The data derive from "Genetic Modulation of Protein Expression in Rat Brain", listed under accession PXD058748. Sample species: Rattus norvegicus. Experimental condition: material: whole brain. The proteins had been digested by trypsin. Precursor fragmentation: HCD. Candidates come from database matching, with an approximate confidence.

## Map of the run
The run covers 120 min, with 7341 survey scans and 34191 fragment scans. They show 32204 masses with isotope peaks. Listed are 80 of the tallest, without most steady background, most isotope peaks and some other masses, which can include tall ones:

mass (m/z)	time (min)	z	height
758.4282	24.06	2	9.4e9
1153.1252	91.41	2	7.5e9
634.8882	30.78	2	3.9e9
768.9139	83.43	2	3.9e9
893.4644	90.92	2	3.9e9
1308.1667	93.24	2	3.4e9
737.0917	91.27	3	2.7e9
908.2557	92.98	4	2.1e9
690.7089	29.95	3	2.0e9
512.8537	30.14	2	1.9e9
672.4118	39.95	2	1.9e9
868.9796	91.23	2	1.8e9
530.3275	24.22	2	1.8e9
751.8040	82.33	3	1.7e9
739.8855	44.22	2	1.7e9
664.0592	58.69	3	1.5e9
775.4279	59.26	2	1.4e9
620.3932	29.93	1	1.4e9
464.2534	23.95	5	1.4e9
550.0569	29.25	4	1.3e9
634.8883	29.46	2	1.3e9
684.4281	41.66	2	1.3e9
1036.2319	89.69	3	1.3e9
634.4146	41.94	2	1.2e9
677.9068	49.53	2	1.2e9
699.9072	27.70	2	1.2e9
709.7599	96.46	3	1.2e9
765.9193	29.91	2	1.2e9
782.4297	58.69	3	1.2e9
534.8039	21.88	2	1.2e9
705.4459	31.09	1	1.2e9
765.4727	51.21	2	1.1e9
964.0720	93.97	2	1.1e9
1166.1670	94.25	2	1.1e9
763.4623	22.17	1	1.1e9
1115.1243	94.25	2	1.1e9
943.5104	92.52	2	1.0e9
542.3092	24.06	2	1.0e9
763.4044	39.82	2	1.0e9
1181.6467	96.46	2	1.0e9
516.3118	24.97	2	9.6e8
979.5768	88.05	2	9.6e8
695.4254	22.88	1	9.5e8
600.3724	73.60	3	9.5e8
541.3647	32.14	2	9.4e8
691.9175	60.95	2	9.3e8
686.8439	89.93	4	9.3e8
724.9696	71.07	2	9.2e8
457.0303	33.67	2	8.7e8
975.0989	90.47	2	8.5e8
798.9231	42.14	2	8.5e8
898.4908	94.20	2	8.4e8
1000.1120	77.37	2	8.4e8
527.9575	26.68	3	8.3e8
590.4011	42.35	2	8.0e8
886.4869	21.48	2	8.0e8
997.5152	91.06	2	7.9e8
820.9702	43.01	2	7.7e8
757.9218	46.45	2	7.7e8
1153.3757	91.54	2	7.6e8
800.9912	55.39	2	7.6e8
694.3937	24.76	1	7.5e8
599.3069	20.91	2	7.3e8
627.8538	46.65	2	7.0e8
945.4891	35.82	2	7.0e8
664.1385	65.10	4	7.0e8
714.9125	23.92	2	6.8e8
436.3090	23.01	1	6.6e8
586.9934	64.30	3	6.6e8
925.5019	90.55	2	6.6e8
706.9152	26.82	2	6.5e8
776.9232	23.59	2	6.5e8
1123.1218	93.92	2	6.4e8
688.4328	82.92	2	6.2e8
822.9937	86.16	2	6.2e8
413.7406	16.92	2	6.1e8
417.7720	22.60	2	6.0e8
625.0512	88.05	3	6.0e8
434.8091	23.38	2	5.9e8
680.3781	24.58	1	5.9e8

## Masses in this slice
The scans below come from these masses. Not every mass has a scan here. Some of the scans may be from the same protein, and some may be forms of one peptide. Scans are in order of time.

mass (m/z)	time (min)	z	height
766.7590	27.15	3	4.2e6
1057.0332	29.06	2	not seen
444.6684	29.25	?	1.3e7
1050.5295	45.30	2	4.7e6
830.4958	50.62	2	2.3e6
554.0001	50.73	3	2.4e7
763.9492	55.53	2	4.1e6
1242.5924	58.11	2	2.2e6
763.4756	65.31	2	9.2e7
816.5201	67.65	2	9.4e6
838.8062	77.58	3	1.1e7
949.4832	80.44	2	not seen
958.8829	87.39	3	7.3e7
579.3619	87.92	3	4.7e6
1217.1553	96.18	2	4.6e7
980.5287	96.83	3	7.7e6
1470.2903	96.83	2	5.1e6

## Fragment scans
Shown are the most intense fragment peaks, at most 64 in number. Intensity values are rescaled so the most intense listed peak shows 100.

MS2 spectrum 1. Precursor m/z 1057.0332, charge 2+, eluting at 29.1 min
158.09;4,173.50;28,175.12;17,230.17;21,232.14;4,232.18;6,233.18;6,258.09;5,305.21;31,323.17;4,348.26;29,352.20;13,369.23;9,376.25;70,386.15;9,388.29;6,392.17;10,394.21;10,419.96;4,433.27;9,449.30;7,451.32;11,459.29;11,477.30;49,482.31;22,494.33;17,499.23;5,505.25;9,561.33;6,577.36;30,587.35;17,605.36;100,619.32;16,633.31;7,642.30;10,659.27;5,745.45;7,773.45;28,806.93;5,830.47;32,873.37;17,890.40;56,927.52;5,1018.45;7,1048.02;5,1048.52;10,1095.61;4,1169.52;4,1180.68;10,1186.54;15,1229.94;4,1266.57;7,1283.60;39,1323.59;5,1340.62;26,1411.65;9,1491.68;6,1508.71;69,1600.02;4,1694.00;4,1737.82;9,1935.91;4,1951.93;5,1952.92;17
Peak assignments: y1 = 175.12, y2 = 232.14, y3 = 392.17, y4 = 505.25, y5 = 633.31, y7 = 890.40, y8 = 1018.45, y10 = 1186.54, y11 = 1283.60, y11(2+) = 642.30, y12 = 1340.62, y13 = 1411.65, y14 = 1508.71, y16 = 1737.82, b1 = 376.25, b2 = 477.30, b3 = 605.36, b5 = 773.45, b6 = 830.47, b7 = 927.52, b9 = 1095.61, y1-NH3 = 158.09, y7-NH3 = 873.37, y10-NH3 = 1169.52, y11-NH3 = 1266.57, y12-NH3 = 1323.59, y14-NH3 = 1491.68, b2-H2O = 459.29, b3-H2O = 587.35, a1 = 348.26, a2 = 449.30, a3 = 577.36, a5 = 745.45, parent-H2O(2+) = 1048.02, parent-NH3(2+) = 1048.52, int. PC[+57.0215] = 258.09, int. PAGP = 323.17, int. QPC[+57.0215] = 386.15, int. PPAQ = 394.21, int. PC[+57.0215]QL = 499.23, int. PC[+57.0215]QLC[+57.0215] = 659.27, cleaved tag = 305.21
Candidate peptides:
1. [+304.2071]-ATQPAGPPAQPC[+57.0215]QLC[+57.0215]GR: 99%

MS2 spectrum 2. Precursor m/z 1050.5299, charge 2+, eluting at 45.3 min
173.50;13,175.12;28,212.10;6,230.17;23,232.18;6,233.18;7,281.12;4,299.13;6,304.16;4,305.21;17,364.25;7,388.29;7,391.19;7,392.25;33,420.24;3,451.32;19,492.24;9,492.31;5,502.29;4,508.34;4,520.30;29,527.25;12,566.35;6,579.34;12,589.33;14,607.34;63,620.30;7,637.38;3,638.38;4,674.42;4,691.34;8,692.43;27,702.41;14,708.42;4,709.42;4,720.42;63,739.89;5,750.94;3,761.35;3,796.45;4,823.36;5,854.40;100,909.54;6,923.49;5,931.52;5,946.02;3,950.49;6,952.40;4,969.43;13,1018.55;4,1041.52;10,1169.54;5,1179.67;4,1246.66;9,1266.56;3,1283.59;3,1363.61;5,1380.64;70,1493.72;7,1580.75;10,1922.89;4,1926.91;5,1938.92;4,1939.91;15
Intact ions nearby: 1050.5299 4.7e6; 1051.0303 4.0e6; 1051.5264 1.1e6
Peak assignments: y1 = 175.12, y2 = 304.16, y3 = 391.19, y4 = 492.24, y5 = 620.30, y6 = 691.34, y7 = 854.40, y8 = 969.43, y10 = 1169.54, y11 = 1283.59, y12 = 1380.64, y13 = 1493.72, y14 = 1580.75, b1 = 392.25, b2 = 520.30, b3 = 607.34, b4 = 720.42, b6 = 931.52, b7 = 1018.55, b9 = 1246.66, y8-NH3 = 952.40, y11-NH3 = 1266.56, y12-NH3 = 1363.61, b2-H2O = 502.29, b3-H2O = 589.33, b4-H2O = 702.41, a1 = 364.25, a2 = 492.31, a3 = 579.34, a4 = 692.43, parent-H2O(2+) = 1041.52, int. PN = 212.10, int. PNS-H2O = 281.12, int. PNS = 299.13, int. PNSLD = 527.25, cleaved tag = 305.21
Candidate peptides:
1. [+304.2071]-SQSLPNSLDYAQTSER: 99%

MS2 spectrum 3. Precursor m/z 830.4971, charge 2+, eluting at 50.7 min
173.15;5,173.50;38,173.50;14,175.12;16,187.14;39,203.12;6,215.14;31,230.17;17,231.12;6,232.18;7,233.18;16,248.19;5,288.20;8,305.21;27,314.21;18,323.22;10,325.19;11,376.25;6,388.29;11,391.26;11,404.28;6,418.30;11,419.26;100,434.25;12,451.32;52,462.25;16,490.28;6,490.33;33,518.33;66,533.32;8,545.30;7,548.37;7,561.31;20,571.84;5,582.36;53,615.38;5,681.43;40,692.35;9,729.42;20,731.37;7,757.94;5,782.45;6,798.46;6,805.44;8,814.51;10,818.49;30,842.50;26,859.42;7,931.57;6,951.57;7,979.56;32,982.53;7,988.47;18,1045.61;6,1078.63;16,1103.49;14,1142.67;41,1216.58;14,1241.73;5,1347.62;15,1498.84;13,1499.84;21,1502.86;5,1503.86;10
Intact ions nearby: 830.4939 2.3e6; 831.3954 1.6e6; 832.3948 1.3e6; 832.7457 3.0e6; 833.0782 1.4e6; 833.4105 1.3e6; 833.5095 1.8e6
Peak assignments: y1 = 451.32, y2 = 582.36, y3 = 681.43, y4 = 818.49, y5 = 931.57, y6 = 1045.61, y7 = 1142.67, y7(2+) = 571.84, y8 = 1241.73, b1 = 419.26, b2 = 518.33, b3 = 615.38, b4 = 729.42, b5 = 842.50, b6 = 979.56, b6(2+) = 490.28, b7 = 1078.63, a1 = 391.26, a2 = 490.33, a5 = 814.51, a6 = 951.57, int. VM-CO = 203.12, int. VM = 231.12, int. PNL = 325.19, int. PNLH = 462.25, int. PNLHV = 561.31, int. PNLHVM = 692.35, cleaved tag = 305.21
Candidate peptides:
1. [+304.2071]-NVPNLHVMK[+304.2071]: 99%

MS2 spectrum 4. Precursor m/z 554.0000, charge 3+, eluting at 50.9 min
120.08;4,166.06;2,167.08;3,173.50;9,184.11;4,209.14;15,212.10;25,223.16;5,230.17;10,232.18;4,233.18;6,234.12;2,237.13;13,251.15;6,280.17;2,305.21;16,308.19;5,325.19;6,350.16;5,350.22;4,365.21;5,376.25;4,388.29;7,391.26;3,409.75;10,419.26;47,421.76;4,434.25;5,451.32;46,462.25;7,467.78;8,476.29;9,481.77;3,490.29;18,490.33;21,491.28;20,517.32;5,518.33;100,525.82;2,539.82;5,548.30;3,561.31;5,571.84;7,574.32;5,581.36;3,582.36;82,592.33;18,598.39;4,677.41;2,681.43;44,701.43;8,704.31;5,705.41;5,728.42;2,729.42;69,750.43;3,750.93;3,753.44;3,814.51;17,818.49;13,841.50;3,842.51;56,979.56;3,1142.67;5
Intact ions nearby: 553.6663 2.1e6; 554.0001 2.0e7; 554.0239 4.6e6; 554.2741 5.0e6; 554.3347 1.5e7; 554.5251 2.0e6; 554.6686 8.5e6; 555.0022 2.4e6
The same neutral mass as scan 3, in a different charge state and at about the same time. Shared peaks include that scan's b6, b6(2+), y1, y2, y3, y4, y7 and y7(2+).
Peak assignments: y1 = 451.32, y2 = 582.36, y3 = 681.43, y4 = 818.49, y4(2+) = 409.75, y7 = 1142.67, y7(2+) = 571.84, b1 = 419.26, b2 = 518.33, b4 = 729.42, b5 = 842.51, b6 = 979.56, b6(2+) = 490.29, b7(2+) = 539.82, b6-NH3(2+) = 481.77, a1 = 391.26, a2 = 490.33, a4 = 701.43, a5 = 814.51, int. PN-CO = 184.11, int. HV-CO = 209.14, int. PN = 212.10, int. LH-CO = 223.16, int. HV = 237.13, int. LH = 251.15, int. PNL = 325.19, int. LHV = 350.22, int. PNLH = 462.25, int. PNLHV = 561.31, cleaved tag = 305.21
Candidate peptides:
1. [+304.2071]-NVPNLHVMK[+304.2071]: 99%

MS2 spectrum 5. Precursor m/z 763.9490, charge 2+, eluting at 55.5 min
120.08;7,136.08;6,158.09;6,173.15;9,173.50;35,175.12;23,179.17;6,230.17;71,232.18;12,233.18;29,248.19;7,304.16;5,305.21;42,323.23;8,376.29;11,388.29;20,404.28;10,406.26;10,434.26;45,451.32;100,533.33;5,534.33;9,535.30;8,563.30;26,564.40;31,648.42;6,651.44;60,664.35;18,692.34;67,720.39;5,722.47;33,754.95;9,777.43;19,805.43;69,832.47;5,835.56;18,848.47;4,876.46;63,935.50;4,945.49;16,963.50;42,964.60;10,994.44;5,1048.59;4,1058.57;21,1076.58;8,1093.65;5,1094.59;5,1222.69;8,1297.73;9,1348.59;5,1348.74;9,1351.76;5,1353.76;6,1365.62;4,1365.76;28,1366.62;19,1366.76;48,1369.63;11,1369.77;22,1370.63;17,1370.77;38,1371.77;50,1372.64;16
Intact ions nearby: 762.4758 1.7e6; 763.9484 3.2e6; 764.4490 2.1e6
Peak assignments: y1 = 451.32, y2 = 564.40, y3 = 651.44, y4 = 722.47, y5 = 835.56, y6 = 964.60, y7 = 1093.65, b1 = 434.26, b2 = 563.30, b3 = 692.34, b4 = 805.43, b5 = 876.46, b6 = 963.50, b7 = 1076.58, b6-H2O = 945.49, b7-H2O = 1058.57, a1 = 406.26, a2 = 535.30, a3 = 664.35, a4 = 777.43, a5 = 848.47, a6 = 935.50, a7 = 1048.59, parent-H2O(2+) = 754.95, cleaved tag = 305.21
Candidate peptides:
1. [+304.2071]-EEELASLK[+304.2071]: 99%

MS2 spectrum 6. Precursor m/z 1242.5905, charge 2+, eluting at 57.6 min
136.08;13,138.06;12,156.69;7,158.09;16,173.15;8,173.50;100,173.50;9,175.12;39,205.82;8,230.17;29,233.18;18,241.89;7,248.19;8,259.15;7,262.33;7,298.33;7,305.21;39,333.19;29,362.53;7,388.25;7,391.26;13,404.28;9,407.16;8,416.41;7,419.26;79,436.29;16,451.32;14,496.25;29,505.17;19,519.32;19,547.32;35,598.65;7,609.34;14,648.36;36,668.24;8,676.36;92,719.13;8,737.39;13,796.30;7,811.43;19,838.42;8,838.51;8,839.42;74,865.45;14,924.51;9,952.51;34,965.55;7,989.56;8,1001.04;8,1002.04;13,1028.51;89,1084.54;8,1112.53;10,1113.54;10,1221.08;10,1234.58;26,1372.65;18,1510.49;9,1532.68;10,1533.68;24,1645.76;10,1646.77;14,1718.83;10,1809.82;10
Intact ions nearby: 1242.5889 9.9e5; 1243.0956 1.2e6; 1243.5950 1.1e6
Peak assignments: y1 = 175.12, y3 = 333.19, y4 = 496.25, y5 = 609.34, y6 = 737.39, y7 = 865.45, y8 = 1028.51, y11 = 1372.65, y12 = 1532.68, y13 = 1645.76, b1 = 419.26, b2 = 547.32, b3 = 676.36, b4 = 839.42, b5 = 952.51, b6 = 1112.53, y1-NH3 = 158.09, a1 = 391.26, a2 = 519.32, a3 = 648.36, a4 = 811.43, a5 = 924.51, a6 = 1084.54, int. QDY = 407.16, int. C[+57.0215]TQD = 505.17, Imm-Y = 136.08, cleaved tag = 305.21, b6 13C = 1113.54, y13 13C = 1646.77
Candidate peptides:
1. [+304.2071]-NQEYIC[+57.0215]TQDYQQLYGTR: 99%

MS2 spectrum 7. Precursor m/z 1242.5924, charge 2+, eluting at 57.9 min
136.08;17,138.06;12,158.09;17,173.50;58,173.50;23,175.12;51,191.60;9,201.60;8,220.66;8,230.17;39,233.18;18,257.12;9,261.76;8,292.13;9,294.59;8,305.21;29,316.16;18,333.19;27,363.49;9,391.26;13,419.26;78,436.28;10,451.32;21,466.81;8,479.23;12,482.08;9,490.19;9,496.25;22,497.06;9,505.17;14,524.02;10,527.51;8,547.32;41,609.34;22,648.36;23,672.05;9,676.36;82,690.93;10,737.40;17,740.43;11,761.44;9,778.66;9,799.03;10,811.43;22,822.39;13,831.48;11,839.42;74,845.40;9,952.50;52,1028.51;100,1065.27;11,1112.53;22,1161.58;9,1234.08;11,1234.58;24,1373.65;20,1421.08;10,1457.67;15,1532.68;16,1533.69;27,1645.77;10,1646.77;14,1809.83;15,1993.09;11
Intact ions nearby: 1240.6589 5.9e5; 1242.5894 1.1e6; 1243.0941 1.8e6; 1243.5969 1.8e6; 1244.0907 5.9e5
Same precursor as scan 6 and at about the same time. Shared peaks include scan 6's y1, y3, y4, y5, y6, y8, y12 and y13.
Peak assignments: y1 = 175.12, y3 = 333.19, y4 = 496.25, y5 = 609.34, y6 = 737.40, y8 = 1028.51, y12 = 1532.68, y13 = 1645.77, b1 = 419.26, b2 = 547.32, b3 = 676.36, b4 = 839.42, b5 = 952.50, b6 = 1112.53, y1-NH3 = 158.09, y3-NH3 = 316.16, y4-NH3 = 479.23, b4-NH3 = 822.39, a1 = 391.26, a3 = 648.36, a4 = 811.43, parent-NH3(2+) = 1234.08, int. QQ = 257.12, int. YQ = 292.13, int. C[+57.0215]TQD = 505.17, Imm-Y = 136.08, cleaved tag = 305.21, parent-NH3(2+) 13C = 1234.58, y12 13C = 1533.69, y13 13C = 1646.77
Candidate peptides:
1. [+304.2071]-NQEYIC[+57.0215]TQDYQQLYGTR: 99%

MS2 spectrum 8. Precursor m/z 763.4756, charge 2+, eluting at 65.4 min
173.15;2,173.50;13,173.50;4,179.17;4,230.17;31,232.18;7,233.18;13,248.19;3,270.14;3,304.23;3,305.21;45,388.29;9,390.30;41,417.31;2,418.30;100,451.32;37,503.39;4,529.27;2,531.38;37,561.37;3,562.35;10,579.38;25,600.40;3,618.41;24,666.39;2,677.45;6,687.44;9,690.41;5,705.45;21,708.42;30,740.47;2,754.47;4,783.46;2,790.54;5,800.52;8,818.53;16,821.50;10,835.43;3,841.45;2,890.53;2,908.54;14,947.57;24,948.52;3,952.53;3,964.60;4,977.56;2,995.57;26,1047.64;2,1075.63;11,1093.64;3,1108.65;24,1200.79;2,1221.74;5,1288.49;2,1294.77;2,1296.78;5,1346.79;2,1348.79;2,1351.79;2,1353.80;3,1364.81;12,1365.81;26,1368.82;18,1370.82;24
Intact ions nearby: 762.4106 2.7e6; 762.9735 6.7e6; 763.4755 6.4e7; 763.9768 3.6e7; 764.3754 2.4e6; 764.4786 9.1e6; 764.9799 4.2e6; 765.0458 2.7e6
Peak assignments: y1 = 451.32, y2 = 579.38, y3 = 708.42, y4 = 821.50, y5 = 908.54, y6 = 995.57, y7 = 1108.65, b1 = 418.30, b2 = 531.38, b3 = 618.41, b4 = 705.45, b5 = 818.53, b6 = 947.57, b7 = 1075.63, y2-H2O = 561.37, y2-NH3 = 562.35, y3-H2O = 690.41, y5-H2O = 890.53, y6-H2O = 977.56, b3-H2O = 600.40, b4-H2O = 687.44, b5-H2O = 800.52, a1 = 390.30, a2 = 503.39, a4 = 677.45, a5 = 790.54, a7 = 1047.64, parent-H2O(2+) = 754.47, cleaved tag = 305.21
Candidate peptides:
1. [+304.2071]-IISSIEQK[+304.2071]: 99%

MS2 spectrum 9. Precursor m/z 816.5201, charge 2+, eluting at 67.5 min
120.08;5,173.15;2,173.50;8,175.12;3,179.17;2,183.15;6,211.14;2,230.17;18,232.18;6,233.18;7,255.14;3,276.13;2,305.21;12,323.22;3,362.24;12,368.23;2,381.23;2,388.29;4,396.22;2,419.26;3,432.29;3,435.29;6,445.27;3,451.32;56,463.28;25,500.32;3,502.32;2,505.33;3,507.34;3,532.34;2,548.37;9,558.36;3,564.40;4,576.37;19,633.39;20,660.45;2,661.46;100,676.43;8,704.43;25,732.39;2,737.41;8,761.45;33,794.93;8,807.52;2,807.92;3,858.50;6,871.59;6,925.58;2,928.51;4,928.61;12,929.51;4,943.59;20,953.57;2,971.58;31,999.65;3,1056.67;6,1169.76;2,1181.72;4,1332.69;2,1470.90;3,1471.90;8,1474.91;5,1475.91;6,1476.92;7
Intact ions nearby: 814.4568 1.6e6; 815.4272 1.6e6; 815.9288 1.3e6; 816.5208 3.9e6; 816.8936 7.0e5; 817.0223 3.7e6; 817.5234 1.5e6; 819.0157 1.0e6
Peak assignments: y1 = 451.32, y2 = 564.40, y3 = 661.46, y5 = 871.59, y6 = 928.61, y7 = 999.65, y8 = 1056.67, y9 = 1169.76, b1 = 362.24, b2 = 463.28, b3 = 576.37, b4 = 633.39, b5 = 704.43, b6 = 761.45, b7 = 858.50, b8 = 971.58, b10 = 1181.72, b2-H2O = 445.27, b3-H2O = 558.36, b8-H2O = 953.57, a2 = 435.29, a3 = 548.37, a5 = 676.43, a8 = 943.59, parent-H2O(2+) = 807.52, int. PI-CO = 183.15, int. PI = 211.14, cleaved tag = 305.21
Candidate peptides:
1. [+304.2071]-GTIGAGPIPIK[+304.2071]: 99%

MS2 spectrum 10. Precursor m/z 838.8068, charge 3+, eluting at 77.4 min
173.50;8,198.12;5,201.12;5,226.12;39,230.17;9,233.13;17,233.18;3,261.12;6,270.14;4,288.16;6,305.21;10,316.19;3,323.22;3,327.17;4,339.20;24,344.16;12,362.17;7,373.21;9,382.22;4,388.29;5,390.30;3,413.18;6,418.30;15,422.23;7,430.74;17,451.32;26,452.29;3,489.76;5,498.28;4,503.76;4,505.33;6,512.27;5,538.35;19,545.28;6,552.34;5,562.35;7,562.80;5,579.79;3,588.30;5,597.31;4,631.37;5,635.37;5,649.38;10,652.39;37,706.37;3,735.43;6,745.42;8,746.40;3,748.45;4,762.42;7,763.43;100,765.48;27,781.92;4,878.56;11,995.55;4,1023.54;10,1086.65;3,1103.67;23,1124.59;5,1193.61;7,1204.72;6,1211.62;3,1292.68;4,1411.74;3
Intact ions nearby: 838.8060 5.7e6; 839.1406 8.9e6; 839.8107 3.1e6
Peak assignments: y1 = 451.32, y2 = 538.35, y3 = 652.39, y4 = 765.48, y5 = 878.56, y7 = 1103.67, y7(2+) = 552.34, y8 = 1204.72, b1 = 418.30, b2 = 505.33, b3 = 562.35, b4 = 649.38, b5 = 763.43, b7 = 1023.54, b8 = 1124.59, b9 = 1211.62, b11 = 1411.74, y3-NH3 = 635.37, y4-NH3 = 748.45, y7-NH3 = 1086.65, b4-H2O = 631.37, b5-H2O = 745.42, b5-NH3 = 746.40, b9-H2O = 1193.61, b10-H2O = 1292.68, a1 = 390.30, a5 = 735.43, a7 = 995.55, int. PQ-CO = 198.12, int. VT = 201.12, int. PQ = 226.12, int. PY-CO = 233.13, int. PY = 261.12, int. TSV-H2O = 270.14, int. TSV = 288.16, int. TPQ = 327.17, int. PQI = 339.20, int. PYT-H2O = 344.16, int. PYT = 362.17, int. PQII = 452.29, cleaved tag = 305.21
Candidate peptides:
1. [+304.2071]-LSGSNPYTSVTPQIINSK[+304.2071]: 99%

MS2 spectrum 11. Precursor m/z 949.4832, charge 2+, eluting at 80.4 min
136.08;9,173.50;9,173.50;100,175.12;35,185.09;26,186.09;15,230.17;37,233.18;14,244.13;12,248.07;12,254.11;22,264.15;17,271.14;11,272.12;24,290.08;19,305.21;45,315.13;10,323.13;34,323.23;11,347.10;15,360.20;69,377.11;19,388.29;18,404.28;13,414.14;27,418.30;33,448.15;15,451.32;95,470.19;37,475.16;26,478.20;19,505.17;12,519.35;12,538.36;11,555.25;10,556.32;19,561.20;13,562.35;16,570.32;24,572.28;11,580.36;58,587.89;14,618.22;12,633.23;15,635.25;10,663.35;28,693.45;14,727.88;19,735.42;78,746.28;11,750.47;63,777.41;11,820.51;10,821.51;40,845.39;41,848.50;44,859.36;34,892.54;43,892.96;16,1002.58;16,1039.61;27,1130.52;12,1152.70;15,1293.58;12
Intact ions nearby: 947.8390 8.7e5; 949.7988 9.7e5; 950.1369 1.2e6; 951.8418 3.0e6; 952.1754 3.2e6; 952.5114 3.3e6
Peak assignments: y1 = 451.32, y2 = 580.36, y3 = 693.45, y4 = 750.47, y5 = 821.51, y6 = 892.54, y7 = 1039.61, y8 = 1152.70, y14(2+) = 892.96, b2 = 185.09, b3 = 272.12, b5 = 561.20, b6 = 618.22, b7 = 746.28, b8 = 859.36, y2-H2O = 562.35, b3-H2O = 254.11, b4-H2O = 414.14, a3 = 244.13, int. EGQ = 315.13, int. C[+57.0215]EG = 347.10, int. SC[+57.0215]E = 377.11, int. ASC[+57.0215]E = 448.15, int. C[+57.0215]EGQ = 475.16, cleaved tag = 305.21
Candidate peptides:
1. [+42.0106]-AASC[+57.0215]EGQLFAAGIEK[+304.2071]: 99%

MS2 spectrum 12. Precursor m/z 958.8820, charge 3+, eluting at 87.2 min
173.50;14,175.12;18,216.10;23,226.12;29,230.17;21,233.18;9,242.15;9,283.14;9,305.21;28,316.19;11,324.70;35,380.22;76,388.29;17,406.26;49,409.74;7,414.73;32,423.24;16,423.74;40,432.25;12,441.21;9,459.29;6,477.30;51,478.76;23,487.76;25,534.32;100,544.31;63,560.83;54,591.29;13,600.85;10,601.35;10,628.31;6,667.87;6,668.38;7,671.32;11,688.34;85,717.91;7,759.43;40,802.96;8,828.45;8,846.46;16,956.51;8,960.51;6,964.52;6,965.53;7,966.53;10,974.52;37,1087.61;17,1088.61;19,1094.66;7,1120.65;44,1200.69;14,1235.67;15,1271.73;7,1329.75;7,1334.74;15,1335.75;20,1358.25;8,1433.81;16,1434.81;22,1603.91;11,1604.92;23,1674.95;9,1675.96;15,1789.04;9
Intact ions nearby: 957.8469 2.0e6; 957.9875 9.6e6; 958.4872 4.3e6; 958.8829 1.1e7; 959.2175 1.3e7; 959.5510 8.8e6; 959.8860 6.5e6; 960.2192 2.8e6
Peak assignments: y1 = 175.12, y5 = 591.29, y6 = 688.34, y7 = 1120.65, y7(2+) = 560.83, y8 = 1235.67, y9 = 1334.74, y9(2+) = 667.87, y10 = 1433.81, y12 = 1603.91, y13 = 1674.95, b1 = 406.26, b2 = 477.30, b3 = 534.32, b5 = 759.43, b6 = 846.46, b7 = 974.52, b8 = 1087.61, b9 = 1200.69, b10 = 1271.73, y6-NH3 = 671.32, b2-H2O = 459.29, b6-H2O = 828.45, b7-H2O = 956.51, int. QS = 216.10, int. PQ = 226.12, int. QL = 242.15, int. GPQ = 283.14, int. PQSQ = 441.21, cleaved tag = 305.21, y9(2+) 13C = 668.38, b8 13C = 1088.61, y9 13C = 1335.75, y10 13C = 1434.81, y13 13C = 1675.96
Candidate peptides:
1. [+304.2071]-TAGPQSQLLAGIVVDK[+304.2071]PPSTMR: 99%

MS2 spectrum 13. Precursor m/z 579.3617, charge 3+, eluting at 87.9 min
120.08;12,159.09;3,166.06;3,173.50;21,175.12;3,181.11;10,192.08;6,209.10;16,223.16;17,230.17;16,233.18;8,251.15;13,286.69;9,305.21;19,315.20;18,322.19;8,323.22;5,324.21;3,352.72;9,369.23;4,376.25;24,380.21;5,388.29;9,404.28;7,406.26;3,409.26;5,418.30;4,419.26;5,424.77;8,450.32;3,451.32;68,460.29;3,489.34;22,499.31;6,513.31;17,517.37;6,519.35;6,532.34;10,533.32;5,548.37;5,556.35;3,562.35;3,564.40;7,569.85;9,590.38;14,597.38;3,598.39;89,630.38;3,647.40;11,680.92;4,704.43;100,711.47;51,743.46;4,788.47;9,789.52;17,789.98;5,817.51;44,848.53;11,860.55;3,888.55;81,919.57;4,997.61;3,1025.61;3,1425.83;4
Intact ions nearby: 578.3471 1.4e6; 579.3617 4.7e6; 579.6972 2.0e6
Peak assignments: y1 = 451.32, y2 = 598.39, y3 = 711.47, y4 = 848.53, y4(2+) = 424.77, y5 = 919.57, y5(2+) = 460.29, y10(2+) = 680.92, b1 = 376.25, b2 = 489.34, b3 = 590.38, b4 = 647.40, b5 = 704.43, b6 = 817.51, b7 = 888.55, b8 = 1025.61, b8(2+) = 513.31, b9(2+) = 569.85, a6 = 789.52, a7 = 860.55, a8 = 997.61, int. AH-CO = 181.11, int. AH = 209.10, int. HL-CO = 223.16, int. HL = 251.15, int. IAH = 322.19, Imm-F = 120.08, cleaved tag = 305.21
Candidate peptides:
1. [+304.2071]-ALTGGIAHLFK[+304.2071]: 99%

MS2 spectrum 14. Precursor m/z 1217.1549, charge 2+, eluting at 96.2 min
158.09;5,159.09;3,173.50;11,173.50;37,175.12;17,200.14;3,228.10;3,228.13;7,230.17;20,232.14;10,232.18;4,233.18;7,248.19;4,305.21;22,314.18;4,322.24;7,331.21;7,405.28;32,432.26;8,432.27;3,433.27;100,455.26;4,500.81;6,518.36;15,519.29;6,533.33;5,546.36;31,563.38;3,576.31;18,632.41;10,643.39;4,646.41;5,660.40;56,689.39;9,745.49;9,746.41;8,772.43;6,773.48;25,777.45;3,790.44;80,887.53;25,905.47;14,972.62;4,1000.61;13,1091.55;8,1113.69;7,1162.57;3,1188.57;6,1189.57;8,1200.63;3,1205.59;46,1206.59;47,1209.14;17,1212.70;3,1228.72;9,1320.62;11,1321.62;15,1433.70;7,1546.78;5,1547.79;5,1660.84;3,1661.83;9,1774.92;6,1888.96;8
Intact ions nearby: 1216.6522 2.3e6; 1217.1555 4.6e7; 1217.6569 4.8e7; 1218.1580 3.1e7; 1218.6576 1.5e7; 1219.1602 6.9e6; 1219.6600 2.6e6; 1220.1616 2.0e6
Peak assignments: y1 = 175.12, y2 = 232.14, y3 = 331.21, y4 = 432.26, y5 = 519.29, y6 = 576.31, y7 = 689.39, y8 = 790.44, y9 = 905.47, y10 = 1091.55, y11 = 1205.59, y12 = 1320.62, y13 = 1433.70, y14 = 1546.78, y15 = 1660.84, b1 = 433.27, b2 = 546.36, b3 = 660.40, b4 = 773.48, b5 = 887.53, b6 = 1000.61, b7 = 1113.69, b8 = 1228.72, y1-NH3 = 158.09, y3-NH3 = 314.18, y8-H2O = 772.43, y11-NH3 = 1188.57, a1 = 405.28, a2 = 518.36, a3 = 632.41, a4 = 745.49, a6 = 972.62, int. LN-CO = 200.14, int. LN = 228.13, int. LNLN = 455.26, Imm-W = 159.09, cleaved tag = 305.21, y11-NH3 13C = 1189.57, y11 13C = 1206.59, y12 13C = 1321.62, y14 13C = 1547.79
Candidate peptides:
1. [+304.2071]-QLNLNLLDNWDTLGSTVGR: 99%

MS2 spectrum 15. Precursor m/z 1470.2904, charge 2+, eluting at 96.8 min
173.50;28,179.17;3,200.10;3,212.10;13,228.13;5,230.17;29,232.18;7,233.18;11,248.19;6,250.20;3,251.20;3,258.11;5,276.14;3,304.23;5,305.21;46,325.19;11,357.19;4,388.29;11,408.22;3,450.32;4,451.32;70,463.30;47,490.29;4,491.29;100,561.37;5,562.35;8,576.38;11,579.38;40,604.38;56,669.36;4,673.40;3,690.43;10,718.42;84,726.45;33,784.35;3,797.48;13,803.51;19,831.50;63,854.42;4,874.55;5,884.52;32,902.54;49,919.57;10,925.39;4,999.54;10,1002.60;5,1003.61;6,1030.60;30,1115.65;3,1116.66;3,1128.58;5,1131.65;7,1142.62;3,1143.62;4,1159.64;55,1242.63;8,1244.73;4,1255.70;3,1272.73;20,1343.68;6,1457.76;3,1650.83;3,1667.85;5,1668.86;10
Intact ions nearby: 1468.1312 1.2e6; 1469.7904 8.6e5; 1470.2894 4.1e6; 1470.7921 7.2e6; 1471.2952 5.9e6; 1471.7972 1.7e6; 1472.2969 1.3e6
Peak assignments: y1 = 451.32, y2 = 579.38, y3 = 726.45, y4 = 797.48, y5 = 884.52, y6 = 999.54, y7 = 1128.58, y8 = 1242.63, y9 = 1343.68, y12 = 1667.85, b1 = 491.29, b2 = 604.38, b3 = 718.42, b4 = 831.50, b5 = 902.54, b6 = 1030.60, b7 = 1159.64, b8 = 1272.73, y2-H2O = 561.37, y2-NH3 = 562.35, y12-NH3 = 1650.83, b7-NH3 = 1142.62, b8-NH3 = 1255.70, a1 = 463.30, a2 = 576.38, a3 = 690.43, a4 = 803.51, a5 = 874.55, a6 = 1002.60, a7 = 1131.65, a8 = 1244.73, int. AQ = 200.10, int. PN = 212.10, int. LN = 228.13, int. QE = 258.11, int. FQ = 276.14, int. LPN = 325.19, cleaved tag = 305.21, a6 13C = 1003.61, b7-NH3 13C = 1143.62
Candidate peptides:
1. [+304.2071]-WLNLAQELPNITNEDSAFQK[+304.2071]: 99%

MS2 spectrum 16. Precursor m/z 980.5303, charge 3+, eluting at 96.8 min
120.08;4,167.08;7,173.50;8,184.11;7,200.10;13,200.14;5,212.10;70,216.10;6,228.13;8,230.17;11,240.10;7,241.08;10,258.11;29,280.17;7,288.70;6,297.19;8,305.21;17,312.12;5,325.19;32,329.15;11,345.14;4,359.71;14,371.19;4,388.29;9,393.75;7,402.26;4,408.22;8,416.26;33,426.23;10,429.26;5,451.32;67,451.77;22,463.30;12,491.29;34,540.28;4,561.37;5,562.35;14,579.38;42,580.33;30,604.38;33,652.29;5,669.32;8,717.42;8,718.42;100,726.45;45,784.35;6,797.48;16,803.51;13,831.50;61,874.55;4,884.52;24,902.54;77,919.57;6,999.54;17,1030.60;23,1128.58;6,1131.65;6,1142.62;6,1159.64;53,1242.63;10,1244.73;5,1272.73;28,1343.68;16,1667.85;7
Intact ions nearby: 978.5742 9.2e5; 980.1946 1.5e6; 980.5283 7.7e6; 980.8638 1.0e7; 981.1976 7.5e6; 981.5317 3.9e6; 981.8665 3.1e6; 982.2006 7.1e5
The same neutral mass as scan 15, in a different charge state and at about the same time. Recurring here: that scan's y3, y4, y5, y6, y7, y8, y9 and y12.
Peak assignments: y1 = 451.32, y2 = 579.38, y3 = 726.45, y4 = 797.48, y5 = 884.52, y6 = 999.54, y7 = 1128.58, y8 = 1242.63, y9 = 1343.68, y12 = 1667.85, b1 = 491.29, b2 = 604.38, b3 = 718.42, b4 = 831.50, b5 = 902.54, b6 = 1030.60, b7 = 1159.64, b8 = 1272.73, y2-H2O = 561.37, y2-NH3 = 562.35, b7-NH3 = 1142.62, a1 = 463.30, a4 = 803.51, a5 = 874.55, a7 = 1131.65, a8 = 1244.73, int. PN-CO = 184.11, int. AQ = 200.10, int. LN-CO = 200.14, int. PN = 212.10, int. TN = 216.10, int. LN = 228.13, int. QE-H2O = 240.10, int. QE = 258.11, int. LPN = 325.19, int. AQE = 329.15, int. TNE = 345.14, int. QEL = 371.19, int. PNIT = 426.23, int. PNITN = 540.28, int. PNITNE = 669.32, Imm-F = 120.08, cleaved tag = 305.21
Candidate peptides:
1. [+304.2071]-WLNLAQELPNITNEDSAFQK[+304.2071]: 99%

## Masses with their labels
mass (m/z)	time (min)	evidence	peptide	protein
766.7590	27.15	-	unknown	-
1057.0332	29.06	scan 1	[+304.2071]-ATQPAGPPAQPC[+57.0215]QLC[+57.0215]GR	Zfp428
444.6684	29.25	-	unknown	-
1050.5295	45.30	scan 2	[+304.2071]-SQSLPNSLDYAQTSER	Rmdn3
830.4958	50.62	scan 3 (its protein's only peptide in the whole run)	[+304.2071]-NVPNLHVMK[+304.2071]	Rps10 (rests on one peptide)
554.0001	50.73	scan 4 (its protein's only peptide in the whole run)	[+304.2071]-NVPNLHVMK[+304.2071]	Rps10 (rests on one peptide)
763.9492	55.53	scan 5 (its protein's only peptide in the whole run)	[+304.2071]-EEELASLK[+304.2071]	Mocs3 (rests on one peptide)
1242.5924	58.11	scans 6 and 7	[+304.2071]-NQEYIC[+57.0215]TQDYQQLYGTR	Ablim3
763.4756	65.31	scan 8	[+304.2071]-IISSIEQK[+304.2071]	Ywhae
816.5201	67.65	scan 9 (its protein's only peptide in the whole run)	[+304.2071]-GTIGAGPIPIK[+304.2071]	Mtss1 (rests on one peptide)
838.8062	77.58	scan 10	[+304.2071]-LSGSNPYTSVTPQIINSK[+304.2071]	Actn4
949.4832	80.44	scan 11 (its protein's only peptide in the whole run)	[+42.0106]-AASC[+57.0215]EGQLFAAGIEK[+304.2071]	Zc3hc1 (rests on one peptide)
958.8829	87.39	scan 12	[+304.2071]-TAGPQSQLLAGIVVDK[+304.2071]PPSTMR	Add3
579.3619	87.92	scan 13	[+304.2071]-ALTGGIAHLFK[+304.2071]	Dld
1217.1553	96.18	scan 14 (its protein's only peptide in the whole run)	[+304.2071]-QLNLNLLDNWDTLGSTVGR	Apoa1 (rests on one peptide)
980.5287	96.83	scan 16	[+304.2071]-WLNLAQELPNITNEDSAFQK[+304.2071]	Rmdn3
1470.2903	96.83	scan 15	[+304.2071]-WLNLAQELPNITNEDSAFQK[+304.2071]	Rmdn3

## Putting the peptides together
- Scans 2, 15 and 16: 2 peptides of Regulator of microtubule dynamics protein 3 (Rmdn3, Q66H15). These scans cover residues 44-59 and 441-460 of its 471 residues.